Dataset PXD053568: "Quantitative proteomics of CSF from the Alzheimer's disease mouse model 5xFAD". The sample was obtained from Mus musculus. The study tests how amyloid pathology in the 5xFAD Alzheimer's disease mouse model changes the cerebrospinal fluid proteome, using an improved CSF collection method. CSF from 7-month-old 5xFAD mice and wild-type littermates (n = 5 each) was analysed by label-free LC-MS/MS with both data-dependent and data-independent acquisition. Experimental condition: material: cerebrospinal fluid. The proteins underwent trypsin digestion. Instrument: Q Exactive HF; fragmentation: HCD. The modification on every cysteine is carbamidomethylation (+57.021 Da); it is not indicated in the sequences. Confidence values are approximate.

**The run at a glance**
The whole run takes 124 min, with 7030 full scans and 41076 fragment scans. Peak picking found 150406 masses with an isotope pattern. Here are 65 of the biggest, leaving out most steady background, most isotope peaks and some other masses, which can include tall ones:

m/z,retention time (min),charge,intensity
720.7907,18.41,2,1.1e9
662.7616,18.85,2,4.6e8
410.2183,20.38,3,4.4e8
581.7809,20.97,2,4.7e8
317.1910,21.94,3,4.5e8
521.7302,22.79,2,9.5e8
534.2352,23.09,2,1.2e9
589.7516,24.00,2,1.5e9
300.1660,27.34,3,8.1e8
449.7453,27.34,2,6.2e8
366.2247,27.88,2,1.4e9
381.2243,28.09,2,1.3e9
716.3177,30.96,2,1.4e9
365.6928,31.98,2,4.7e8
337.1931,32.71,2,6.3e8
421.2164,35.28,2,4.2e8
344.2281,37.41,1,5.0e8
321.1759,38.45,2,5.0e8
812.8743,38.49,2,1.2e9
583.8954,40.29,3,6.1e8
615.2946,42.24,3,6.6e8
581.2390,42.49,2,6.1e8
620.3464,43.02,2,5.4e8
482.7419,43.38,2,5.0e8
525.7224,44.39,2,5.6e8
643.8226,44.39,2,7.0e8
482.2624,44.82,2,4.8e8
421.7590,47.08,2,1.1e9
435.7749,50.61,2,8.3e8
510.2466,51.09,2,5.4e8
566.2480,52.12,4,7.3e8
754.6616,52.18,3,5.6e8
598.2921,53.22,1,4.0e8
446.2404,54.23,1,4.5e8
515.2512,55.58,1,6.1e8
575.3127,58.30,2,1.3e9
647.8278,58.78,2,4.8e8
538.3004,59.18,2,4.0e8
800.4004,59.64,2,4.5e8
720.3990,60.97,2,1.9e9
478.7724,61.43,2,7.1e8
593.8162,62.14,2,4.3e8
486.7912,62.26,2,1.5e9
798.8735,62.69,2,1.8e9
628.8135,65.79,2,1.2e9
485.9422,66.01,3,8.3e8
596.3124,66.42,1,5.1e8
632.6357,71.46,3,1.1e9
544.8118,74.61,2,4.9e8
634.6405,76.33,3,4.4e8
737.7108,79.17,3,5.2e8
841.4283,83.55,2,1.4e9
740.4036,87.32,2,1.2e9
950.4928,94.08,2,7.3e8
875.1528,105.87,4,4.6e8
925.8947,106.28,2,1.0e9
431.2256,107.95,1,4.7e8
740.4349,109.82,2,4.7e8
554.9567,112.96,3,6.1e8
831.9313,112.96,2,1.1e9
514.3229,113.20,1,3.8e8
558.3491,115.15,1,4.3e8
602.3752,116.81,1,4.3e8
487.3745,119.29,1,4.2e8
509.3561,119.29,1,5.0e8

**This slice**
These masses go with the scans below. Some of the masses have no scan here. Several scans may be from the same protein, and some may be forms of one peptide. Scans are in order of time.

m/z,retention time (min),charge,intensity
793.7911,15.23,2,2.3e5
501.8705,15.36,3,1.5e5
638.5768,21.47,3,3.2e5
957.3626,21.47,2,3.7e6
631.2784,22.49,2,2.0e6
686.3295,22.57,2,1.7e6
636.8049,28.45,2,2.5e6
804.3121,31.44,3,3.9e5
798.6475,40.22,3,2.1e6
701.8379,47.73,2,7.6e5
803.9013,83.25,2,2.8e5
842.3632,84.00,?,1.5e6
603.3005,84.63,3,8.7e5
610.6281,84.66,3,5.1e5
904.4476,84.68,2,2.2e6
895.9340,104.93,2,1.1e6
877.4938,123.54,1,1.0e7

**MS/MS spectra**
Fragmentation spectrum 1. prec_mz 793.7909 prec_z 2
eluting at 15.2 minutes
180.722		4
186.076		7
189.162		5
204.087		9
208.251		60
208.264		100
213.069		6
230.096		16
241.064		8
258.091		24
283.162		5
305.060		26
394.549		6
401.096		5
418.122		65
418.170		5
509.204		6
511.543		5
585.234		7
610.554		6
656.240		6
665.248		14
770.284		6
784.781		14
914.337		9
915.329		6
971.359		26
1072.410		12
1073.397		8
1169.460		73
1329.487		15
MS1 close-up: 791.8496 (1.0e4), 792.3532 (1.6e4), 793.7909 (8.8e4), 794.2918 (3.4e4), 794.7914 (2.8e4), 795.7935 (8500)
Putative peptide: CPCPTGGSCTCSDK
Match probability: 99%
Protein: Metallothionein-3 (Mt3, P28184)
Annotated peaks: y4 509.204; y6 770.284; y8 914.337; y9 971.359; y10 1072.410; y11 1169.460; y11++ 585.234; y12 1329.487; y12++ 665.248; b2 258.091; b3 418.122; y12-H2O++ 656.240; a2 230.096; prec-H2O++ 784.781

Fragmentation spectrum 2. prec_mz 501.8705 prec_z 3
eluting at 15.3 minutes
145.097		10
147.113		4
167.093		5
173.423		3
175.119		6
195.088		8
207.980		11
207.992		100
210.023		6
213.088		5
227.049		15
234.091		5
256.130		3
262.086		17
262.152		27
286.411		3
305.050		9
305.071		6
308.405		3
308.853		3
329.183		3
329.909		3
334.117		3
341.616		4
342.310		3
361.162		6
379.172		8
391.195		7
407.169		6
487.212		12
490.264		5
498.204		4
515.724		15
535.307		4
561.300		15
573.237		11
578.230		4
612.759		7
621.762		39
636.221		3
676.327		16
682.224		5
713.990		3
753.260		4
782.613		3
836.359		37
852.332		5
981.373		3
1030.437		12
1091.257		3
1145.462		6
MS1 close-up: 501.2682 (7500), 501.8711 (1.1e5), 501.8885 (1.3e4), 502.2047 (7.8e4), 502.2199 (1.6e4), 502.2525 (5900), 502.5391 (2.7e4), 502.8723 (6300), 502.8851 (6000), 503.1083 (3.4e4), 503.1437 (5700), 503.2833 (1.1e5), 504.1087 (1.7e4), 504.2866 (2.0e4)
Putative peptide: TCPDGHCDAVESR
Match probability: 99%
Protein: Proto-oncogene tyrosine-protein kinase receptor Ret (Ret, P35546)
Annotated peaks: y1 175.119; y2 262.152; y3 391.195; y4 490.264; y5 561.300; y6 676.327; y7 836.359; y8++ 487.212; y9 1030.437; y9++ 515.724; y10 1145.462; y10++ 573.237; y11++ 621.762; b2 262.086; y11-H2O++ 612.759; a2 234.091; internal GH-CO 167.093; internal GH 195.088; internal PD 213.088; internal PDGH 407.169; internal PDGHCD 682.224

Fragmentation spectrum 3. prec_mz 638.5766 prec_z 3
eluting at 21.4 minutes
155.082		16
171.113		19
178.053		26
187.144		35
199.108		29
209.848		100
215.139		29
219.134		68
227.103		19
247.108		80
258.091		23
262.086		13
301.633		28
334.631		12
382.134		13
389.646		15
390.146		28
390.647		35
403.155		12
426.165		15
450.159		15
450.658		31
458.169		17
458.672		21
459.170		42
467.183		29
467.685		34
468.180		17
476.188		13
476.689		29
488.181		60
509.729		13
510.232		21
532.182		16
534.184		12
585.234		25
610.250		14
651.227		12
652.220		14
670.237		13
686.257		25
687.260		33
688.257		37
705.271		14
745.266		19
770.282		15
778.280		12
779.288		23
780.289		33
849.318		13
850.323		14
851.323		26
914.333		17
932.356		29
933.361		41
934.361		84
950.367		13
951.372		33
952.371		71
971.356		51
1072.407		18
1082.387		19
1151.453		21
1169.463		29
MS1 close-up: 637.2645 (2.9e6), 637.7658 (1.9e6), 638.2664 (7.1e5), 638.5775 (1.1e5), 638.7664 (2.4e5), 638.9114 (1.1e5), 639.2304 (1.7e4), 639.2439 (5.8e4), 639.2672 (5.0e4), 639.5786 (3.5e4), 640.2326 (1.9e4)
Compared with scan 1, the neutral mass is about 327.14 Da heavier. Shared peaks include that scan's y6, y8, y9, y10 and y11. Shifted by that mass: scan 1's b2 to 585.234 (b5 here), b3 to 745.266 (b6 here).
Putative peptide: PETCPCPTGGSCTCSDK
Match probability: 99%
Protein: Metallothionein-3 (Mt3, P28184)
Annotated peaks: y5 610.250; y6 770.282; y8 914.333; y9 971.356; y10 1072.407; y11 1169.463; b2 227.103; b4 488.181; b5 585.234; b6 745.266; y11-H2O 1151.453; a2 199.108

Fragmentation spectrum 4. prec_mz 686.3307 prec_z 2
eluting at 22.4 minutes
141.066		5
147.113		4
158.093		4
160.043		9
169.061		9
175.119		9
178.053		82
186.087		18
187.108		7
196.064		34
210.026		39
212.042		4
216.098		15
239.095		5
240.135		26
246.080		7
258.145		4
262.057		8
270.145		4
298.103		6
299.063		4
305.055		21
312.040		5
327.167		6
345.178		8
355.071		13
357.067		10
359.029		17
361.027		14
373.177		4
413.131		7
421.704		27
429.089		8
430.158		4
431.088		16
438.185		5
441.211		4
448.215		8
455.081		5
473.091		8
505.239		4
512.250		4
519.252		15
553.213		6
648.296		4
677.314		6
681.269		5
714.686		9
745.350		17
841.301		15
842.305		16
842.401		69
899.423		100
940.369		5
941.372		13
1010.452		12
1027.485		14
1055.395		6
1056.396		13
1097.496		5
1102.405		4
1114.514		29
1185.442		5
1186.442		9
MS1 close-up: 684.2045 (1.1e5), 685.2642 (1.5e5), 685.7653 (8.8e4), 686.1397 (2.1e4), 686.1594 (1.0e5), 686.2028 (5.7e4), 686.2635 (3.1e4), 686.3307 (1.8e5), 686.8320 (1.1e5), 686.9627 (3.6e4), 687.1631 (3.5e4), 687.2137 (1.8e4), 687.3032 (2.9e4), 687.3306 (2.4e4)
Putative peptide: ASVSQGPPEAGSER
Match probability: 99%
Protein: Endothelin-3 (Edn3, P48299)
Annotated peaks: y1 175.119; y4 448.215; y5 519.252; y6 648.296; y7 745.350; y7++ 373.177; y8 842.401; y8++ 421.704; y9 899.423; y10 1027.485; y11 1114.514; b3 258.145; b4 345.178; y1-NH3 158.093; y9-H2O++ 441.211; y10-NH3 1010.452; y10-H2O++ 505.239; y11-NH3 1097.496; b2-H2O 141.066; b3-H2O 240.135; b4-H2O 327.167; b6-H2O 512.250; internal SV 187.108; internal SQ 216.098
Another precursor seems to contribute: ANEDVCQDCMK (2+, m/z 685.26): y1 147.113; b2 186.087; b4 430.158; y3 438.185; y4 553.213; y5 681.269; y6 841.301; y7 940.369; y8 1055.395

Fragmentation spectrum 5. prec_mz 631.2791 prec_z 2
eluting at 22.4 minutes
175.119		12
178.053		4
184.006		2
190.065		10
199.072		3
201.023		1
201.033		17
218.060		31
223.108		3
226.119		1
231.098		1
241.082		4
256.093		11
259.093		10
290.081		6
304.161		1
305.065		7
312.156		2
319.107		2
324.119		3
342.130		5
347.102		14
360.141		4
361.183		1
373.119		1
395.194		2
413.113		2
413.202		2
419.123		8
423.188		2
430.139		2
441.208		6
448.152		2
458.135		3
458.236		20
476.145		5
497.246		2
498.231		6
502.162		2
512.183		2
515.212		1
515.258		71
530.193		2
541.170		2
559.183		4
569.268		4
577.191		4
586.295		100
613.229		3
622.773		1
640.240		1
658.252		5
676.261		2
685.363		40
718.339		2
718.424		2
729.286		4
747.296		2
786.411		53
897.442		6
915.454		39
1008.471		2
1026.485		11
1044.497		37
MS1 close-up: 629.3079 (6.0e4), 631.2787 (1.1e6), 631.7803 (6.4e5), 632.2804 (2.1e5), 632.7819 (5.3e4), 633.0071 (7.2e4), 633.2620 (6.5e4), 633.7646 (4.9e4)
Putative peptide: GCEETVAGPGER
Match probability: 99%
Protein: Endothelin-3 (Edn3, P48299)
Annotated peaks: y1 175.119; y2 304.161; y3 361.183; y4 458.236; y5 515.258; y6 586.295; y7 685.363; y8 786.411; y9 915.454; y10 1044.497; b2 218.060; b3 347.102; b4 476.145; b5 577.191; b6 676.261; b7 747.296; y4-NH3 441.208; y5-H2O 497.246; y5-NH3 498.231; y6-NH3 569.268; y9-H2O 897.442; y10-H2O 1026.485; b4-H2O 458.135; b5-H2O 559.183; b6-H2O 658.252; b7-H2O 729.286; a2 190.065; a3 319.107; a4 448.152; internal AGP 226.119; internal ET 231.098; internal EE-H2O 241.082; internal EE 259.093; internal CE 290.081; internal EET-H2O 342.130; internal EET 360.141; internal CEE 419.123

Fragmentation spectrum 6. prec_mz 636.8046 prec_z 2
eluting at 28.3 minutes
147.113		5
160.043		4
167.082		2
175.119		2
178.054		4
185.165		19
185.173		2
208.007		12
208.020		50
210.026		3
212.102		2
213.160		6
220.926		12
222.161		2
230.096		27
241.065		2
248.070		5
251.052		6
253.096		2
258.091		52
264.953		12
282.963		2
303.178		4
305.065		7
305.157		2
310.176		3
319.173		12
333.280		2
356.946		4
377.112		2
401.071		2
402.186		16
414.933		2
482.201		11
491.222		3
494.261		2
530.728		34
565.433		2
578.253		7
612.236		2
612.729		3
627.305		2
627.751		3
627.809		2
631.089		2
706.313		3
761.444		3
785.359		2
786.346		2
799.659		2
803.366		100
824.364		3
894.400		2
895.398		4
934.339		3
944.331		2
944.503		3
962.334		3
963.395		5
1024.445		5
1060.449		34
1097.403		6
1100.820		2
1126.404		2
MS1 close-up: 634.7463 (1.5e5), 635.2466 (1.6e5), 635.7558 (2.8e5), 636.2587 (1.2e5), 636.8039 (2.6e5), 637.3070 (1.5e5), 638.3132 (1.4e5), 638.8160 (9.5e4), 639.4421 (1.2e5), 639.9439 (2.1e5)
Putative peptide: LVPCPQSGDSGR
Match probability: 99%
Protein: Endothelin-3 (Edn3, P48299)
Annotated peaks: y1 175.119; y3 319.173; y5 491.222; y6 578.253; y7 706.313; y8 803.366; y8++ 402.186; y9 963.395; y9++ 482.201; y10 1060.449; y10++ 530.728; b2 213.160; y8-H2O 785.359; y8-NH3 786.346; b10-NH3 1024.445; a2 185.165; internal PC-CO 230.096; internal PC 258.091

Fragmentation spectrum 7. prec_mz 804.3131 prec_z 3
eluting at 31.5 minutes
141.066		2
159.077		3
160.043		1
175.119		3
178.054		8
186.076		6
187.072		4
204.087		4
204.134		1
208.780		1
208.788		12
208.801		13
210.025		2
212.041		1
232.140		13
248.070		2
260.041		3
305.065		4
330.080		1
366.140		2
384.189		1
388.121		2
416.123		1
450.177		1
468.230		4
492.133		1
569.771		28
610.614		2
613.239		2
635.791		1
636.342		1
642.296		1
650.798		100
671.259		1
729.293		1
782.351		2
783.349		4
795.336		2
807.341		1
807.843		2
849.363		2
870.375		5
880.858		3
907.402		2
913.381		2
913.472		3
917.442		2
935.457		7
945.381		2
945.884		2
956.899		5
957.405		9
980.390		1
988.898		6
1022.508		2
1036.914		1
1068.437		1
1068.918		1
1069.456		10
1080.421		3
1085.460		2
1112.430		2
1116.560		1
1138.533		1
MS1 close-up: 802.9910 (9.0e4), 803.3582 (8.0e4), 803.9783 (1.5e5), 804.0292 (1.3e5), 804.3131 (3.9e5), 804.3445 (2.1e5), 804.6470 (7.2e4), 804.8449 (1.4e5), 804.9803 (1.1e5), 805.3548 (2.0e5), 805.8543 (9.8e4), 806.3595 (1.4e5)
Putative peptide: GESCSEM(+15.99)RPCDQSSGLYCDR via the M+1 peak
Match probability: 99%
Protein: CCN family member 3 (Ccn3, Q64299)
Annotated peaks: y1 175.119; y3 450.177; y4 613.239; y6 783.349; y7 870.375; y8 957.405; y9 1085.460; y12++ 729.293; y13++ 807.341; y14++ 880.858; y15++ 945.381; y16++ 988.898; y17++ 1068.918; y18++ 1112.430; b2 187.072; y9-NH3 1068.437; y15-CH4SO++ 913.381; y16-CH4SO++ 956.899; y16-NH3++ 980.390; y17-CH4SO++ 1036.914; b4-H2O 416.123; a2 159.077; y13++ isotope 807.843; y15++ isotope 945.884

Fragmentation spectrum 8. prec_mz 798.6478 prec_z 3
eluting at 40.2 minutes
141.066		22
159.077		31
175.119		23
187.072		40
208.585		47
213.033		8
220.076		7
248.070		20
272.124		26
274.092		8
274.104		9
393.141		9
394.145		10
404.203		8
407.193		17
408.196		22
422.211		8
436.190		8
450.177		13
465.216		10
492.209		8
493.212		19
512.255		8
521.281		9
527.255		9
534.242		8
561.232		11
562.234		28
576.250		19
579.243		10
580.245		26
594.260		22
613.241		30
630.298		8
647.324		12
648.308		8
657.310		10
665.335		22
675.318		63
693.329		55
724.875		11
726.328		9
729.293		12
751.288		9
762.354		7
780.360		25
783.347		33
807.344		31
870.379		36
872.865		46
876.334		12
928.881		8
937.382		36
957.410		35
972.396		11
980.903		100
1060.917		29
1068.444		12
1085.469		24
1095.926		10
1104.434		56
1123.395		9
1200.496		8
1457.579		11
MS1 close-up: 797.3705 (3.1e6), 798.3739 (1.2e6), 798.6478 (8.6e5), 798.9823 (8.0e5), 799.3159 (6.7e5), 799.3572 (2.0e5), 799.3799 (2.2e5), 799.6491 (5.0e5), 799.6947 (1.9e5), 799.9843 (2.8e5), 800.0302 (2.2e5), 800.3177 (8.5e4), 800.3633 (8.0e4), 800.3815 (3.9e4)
Putative peptide: GESCSEMRPCDQSSGLYCDR
Match probability: 99%
Protein: CCN family member 3 (Ccn3, Q64299)
Annotated peaks: y1 175.119; y3 450.177; y4 613.241; y5 726.328; y6 783.347; y7 870.379; y8 957.410; y9 1085.469; y10 1200.496; y12 1457.579; y12++ 729.293; y13++ 807.344; y14++ 872.865; y15++ 937.382; y16++ 980.903; y17++ 1060.917; y18++ 1104.434; b2 187.072; b3 274.104; y9-NH3 1068.444; y15-NH3++ 928.881; y16-NH3++ 972.396; y18-NH3++ 1095.926; a2 159.077; internal SC-CO 220.076; internal SC 248.070

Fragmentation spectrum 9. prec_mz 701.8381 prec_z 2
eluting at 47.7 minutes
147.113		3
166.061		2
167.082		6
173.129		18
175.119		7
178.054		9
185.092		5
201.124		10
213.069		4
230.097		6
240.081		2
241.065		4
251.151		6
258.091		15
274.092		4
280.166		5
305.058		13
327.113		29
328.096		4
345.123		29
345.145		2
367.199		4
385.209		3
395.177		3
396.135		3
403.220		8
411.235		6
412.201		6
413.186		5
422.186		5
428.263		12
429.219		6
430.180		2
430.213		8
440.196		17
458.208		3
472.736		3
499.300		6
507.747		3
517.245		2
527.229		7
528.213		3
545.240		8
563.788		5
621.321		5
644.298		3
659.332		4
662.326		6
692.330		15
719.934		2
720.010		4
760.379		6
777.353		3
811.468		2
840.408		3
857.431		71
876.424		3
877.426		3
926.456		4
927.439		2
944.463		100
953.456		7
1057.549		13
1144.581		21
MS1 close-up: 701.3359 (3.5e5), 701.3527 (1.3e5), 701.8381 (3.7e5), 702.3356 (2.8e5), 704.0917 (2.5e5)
Putative peptide: CPSISPTCAPGVR via the M+1 peak
Match probability: 99%
Protein: CCN family member 3 (Ccn3, Q64299)
Annotated peaks: y1 175.119; y4 428.263; y5 499.300; y6 659.332; y7 760.379; y8 857.431; y8++ 429.219; y9 944.463; y9++ 472.736; y10 1057.549; y11 1144.581; y12++ 621.321; b2 258.091; b3 345.123; b4 458.208; b5 545.240; y4-NH3 411.235; y8-NH3 840.408; y9-H2O 926.456; y9-NH3 927.439; y11-H2O++ 563.788; b2-H2O 240.081; b3-H2O 327.113; b4-H2O 440.196; b5-H2O 527.229; a2 230.097; a4 430.213; a5 517.245; prec-H2O++ 692.330; internal PS-H2O 167.082; internal SI-CO 173.129; internal PS 185.092; internal SI 201.124; internal PSIS 385.209

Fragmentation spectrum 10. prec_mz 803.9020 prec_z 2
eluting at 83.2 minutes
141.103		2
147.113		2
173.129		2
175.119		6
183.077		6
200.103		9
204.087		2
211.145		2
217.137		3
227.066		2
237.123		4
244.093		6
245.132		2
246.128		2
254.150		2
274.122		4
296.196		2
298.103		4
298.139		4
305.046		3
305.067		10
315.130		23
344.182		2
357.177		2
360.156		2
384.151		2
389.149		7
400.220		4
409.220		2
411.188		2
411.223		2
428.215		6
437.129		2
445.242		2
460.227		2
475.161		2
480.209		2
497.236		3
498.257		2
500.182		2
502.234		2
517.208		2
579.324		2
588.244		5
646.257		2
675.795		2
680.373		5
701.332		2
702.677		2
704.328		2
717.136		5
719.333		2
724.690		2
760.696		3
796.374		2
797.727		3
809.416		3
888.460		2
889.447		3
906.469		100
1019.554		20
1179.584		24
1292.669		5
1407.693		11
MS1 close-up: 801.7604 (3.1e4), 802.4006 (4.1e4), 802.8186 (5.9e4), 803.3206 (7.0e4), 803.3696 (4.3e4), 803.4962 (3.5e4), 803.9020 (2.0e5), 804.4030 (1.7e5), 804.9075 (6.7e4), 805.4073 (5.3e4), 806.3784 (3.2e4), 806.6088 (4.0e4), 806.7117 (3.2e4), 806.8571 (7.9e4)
Putative peptide: AQDLCIPETAVSFR
Match probability: 99%
Protein: Proto-oncogene tyrosine-protein kinase receptor Ret (Ret, P35546)
Annotated peaks: y1 175.119; y3 409.220; y5 579.324; y6 680.373; y7 809.416; y8 906.469; y9 1019.554; y10 1179.584; y11 1292.669; y12 1407.693; b2 200.103; b3 315.130; b4 428.215; b5 588.244; b6 701.332; y8-H2O 888.460; y8-NH3 889.447; b2-NH3 183.077; b3-NH3 298.103; b4-NH3 411.188; a4 400.220; internal IP 211.145; internal QD 244.093; internal LC-CO 246.128; internal LC 274.122; internal QDL 357.177; internal DLC 389.149; internal PETAV 498.257; internal DLCI 502.234; internal QDLC 517.208

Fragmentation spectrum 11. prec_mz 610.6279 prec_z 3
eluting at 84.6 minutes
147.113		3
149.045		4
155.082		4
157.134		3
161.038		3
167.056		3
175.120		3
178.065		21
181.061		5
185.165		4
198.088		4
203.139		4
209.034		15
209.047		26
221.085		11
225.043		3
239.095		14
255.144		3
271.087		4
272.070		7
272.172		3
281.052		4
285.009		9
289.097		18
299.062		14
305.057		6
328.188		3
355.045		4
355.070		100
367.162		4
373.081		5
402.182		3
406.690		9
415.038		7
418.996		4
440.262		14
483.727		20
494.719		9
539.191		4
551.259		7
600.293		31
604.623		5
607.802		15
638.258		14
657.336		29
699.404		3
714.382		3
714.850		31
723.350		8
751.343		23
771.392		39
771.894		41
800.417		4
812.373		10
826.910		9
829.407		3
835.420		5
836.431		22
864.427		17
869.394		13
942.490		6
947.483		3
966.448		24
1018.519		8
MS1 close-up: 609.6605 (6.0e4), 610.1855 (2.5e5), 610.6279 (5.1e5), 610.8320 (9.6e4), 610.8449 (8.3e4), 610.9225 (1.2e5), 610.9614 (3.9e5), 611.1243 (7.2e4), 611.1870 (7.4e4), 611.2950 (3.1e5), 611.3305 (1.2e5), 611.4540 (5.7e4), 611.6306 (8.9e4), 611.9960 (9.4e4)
Putative peptide: CQLDVLLPGPDCPAPR plus a sodium ion in place of a proton (+21.982 Da), site not determined
Match probability: 90%
Protein: CCN family member 3 (Ccn3, Q64299)
Annotated peaks: y1 175.120; y2 272.172; y4 440.262; y5 600.293; y7 812.373; y7++ 406.690; y8 869.394; y9 966.448; y9++ 483.727; y13++ 714.850; y14++ 771.392; y15++ 835.420; b2 289.097; b3 402.182; b4 539.191; b5 638.258; b6 751.343; b7 864.427; y2-NH3 255.144; y15-NH3++ 826.910; b2-H2O 271.087; b2-NH3 272.070; a6 723.350; a7 836.431; prec-H2O+++ 604.623; internal PG 155.082; internal PGPD 367.162; y14++ isotope 771.894

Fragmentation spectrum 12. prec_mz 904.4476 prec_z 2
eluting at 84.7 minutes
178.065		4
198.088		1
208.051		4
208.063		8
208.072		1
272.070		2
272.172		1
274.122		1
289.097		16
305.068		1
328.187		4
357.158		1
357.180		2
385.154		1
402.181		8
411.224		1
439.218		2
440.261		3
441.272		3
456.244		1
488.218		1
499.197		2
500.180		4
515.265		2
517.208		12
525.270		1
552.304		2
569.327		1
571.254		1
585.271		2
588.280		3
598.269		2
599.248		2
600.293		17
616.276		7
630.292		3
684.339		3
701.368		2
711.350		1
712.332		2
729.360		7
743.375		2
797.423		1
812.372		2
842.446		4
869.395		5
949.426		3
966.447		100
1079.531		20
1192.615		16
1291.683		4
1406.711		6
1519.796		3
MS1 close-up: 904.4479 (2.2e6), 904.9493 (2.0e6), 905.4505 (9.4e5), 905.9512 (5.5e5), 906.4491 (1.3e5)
Compared with scan 11, this peptide measures about 21.98 Da lighter. The peaks in common include scan 11's b2, b3, y2, y4, y5, y7, y8 and y9. Moved by the same mass: that scan's b4 to 517.208, b5 to 616.276, b6 to 729.360, b7 to 842.446.
Putative peptide: CQLDVLLPGPDCPAPR
Match probability: 99%
Protein: CCN family member 3 (Ccn3, Q64299)
Annotated peaks: y2 272.172; y4 440.261; y5 600.293; y7 812.372; y8 869.395; y9 966.447; y10 1079.531; y11 1192.615; y12 1291.683; y13 1406.711; y14 1519.796; b2 289.097; b3 402.181; b4 517.208; b5 616.276; b6 729.360; b7 842.446; y9-NH3 949.426; b2-NH3 272.070; b3-NH3 385.154; b4-H2O 499.197; b4-NH3 500.180; b5-H2O 598.269; b5-NH3 599.248; b6-H2O 711.350; b6-NH3 712.332; a5 588.280; a6 701.368; internal LDV 328.187; internal LDVL 441.272; internal QLDV 456.244

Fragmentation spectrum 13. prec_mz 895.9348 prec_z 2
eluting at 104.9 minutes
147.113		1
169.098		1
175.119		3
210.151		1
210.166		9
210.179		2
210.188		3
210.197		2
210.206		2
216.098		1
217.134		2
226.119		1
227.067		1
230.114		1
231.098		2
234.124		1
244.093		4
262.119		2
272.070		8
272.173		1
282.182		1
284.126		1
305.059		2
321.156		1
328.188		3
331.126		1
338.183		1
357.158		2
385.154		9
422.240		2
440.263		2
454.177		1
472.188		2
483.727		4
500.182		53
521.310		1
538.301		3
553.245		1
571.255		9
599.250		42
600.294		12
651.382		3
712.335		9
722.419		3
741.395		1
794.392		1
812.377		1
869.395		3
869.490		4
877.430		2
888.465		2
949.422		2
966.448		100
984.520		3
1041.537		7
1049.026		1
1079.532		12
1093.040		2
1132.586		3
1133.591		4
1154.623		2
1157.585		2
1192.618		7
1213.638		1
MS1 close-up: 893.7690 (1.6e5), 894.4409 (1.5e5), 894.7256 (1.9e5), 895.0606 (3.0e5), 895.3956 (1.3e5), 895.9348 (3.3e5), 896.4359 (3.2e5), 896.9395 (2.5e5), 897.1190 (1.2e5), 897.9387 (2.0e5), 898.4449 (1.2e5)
Against scan 12, the neutral mass is about 17.03 Da lighter. Recurring here: that scan's y2, y4, y5, y7, y8, y9, y10 and y11. Moved by the same mass: that scan's b2 to 272.070, b3 to 385.154, b4 to 500.182, b5 to 599.250, b6 to 712.335.
Putative peptide: CQ(-17.03)LDVLLPGPDCPAPR
Match probability: 75%
Protein: CCN family member 3 (Ccn3, Q64299), if the peptide is right
Annotated peaks: y1 175.119; y2 272.173; y4 440.263; y5 600.294; y7 812.377; y8 869.395; y9 966.448; y9++ 483.727; y10 1079.532; y11 1192.618; b2 272.070; b3 385.154; b4 500.182; b5 599.250; b6 712.335; y9-NH3 949.422; a3 357.158; a4 472.188; a5 571.255; internal PA 169.098; internal LDV 328.188

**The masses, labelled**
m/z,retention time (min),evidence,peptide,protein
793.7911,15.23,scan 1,CPCPTGGSCTCSDK,Mt3
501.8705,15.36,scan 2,TCPDGHCDAVESR,Ret
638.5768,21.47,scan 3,PETCPCPTGGSCTCSDK,Mt3
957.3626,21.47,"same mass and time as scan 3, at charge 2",PETCPCPTGGSCTCSDK,Mt3
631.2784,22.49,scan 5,GCEETVAGPGER,Edn3
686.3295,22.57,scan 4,ASVSQGPPEAGSER,Edn3
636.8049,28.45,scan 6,LVPCPQSGDSGR,Edn3
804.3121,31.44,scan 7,GESCSEM(+15.99)RPCDQSSGLYCDR via the M+1 peak,Ccn3
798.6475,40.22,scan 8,GESCSEMRPCDQSSGLYCDR,Ccn3
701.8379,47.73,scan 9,CPSISPTCAPGVR via the M+1 peak,Ccn3
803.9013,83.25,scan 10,AQDLCIPETAVSFR,Ret
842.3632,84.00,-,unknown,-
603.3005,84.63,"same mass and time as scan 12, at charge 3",CQLDVLLPGPDCPAPR,Ccn3
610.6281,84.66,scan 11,CQLDVLLPGPDCPAPR + a sodium ion in place of a proton (+21.982 Da) (site open),Ccn3
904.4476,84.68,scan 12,CQLDVLLPGPDCPAPR,Ccn3
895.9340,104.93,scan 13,CQ(-17.03)LDVLLPGPDCPAPR (uncertain),"Ccn3, if the peptide is right"
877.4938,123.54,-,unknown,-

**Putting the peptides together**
- Scans 1 and 3: 2 peptides of Metallothionein-3 (Mt3, P28184). These scans cover residues 3-19 of its 68 residues.
- Scans 2 and 10: 2 peptides of Proto-oncogene tyrosine-protein kinase receptor Ret (Ret, P35546). These scans cover residues 162-175 and 566-578 of its 1115 residues.
- Scans 4, 5 and 6: 3 peptides of Endothelin-3 (Edn3, P48299). These scans cover residues 19-56 of its 214 residues.
- Scans 7, 8, 9, 11 and 12: 3 peptides of CCN family member 3 (Ccn3, Q64299). These scans cover residues 37-49, 66-85 and 138-153 of its 354 residues. Scan 13 may belong here too.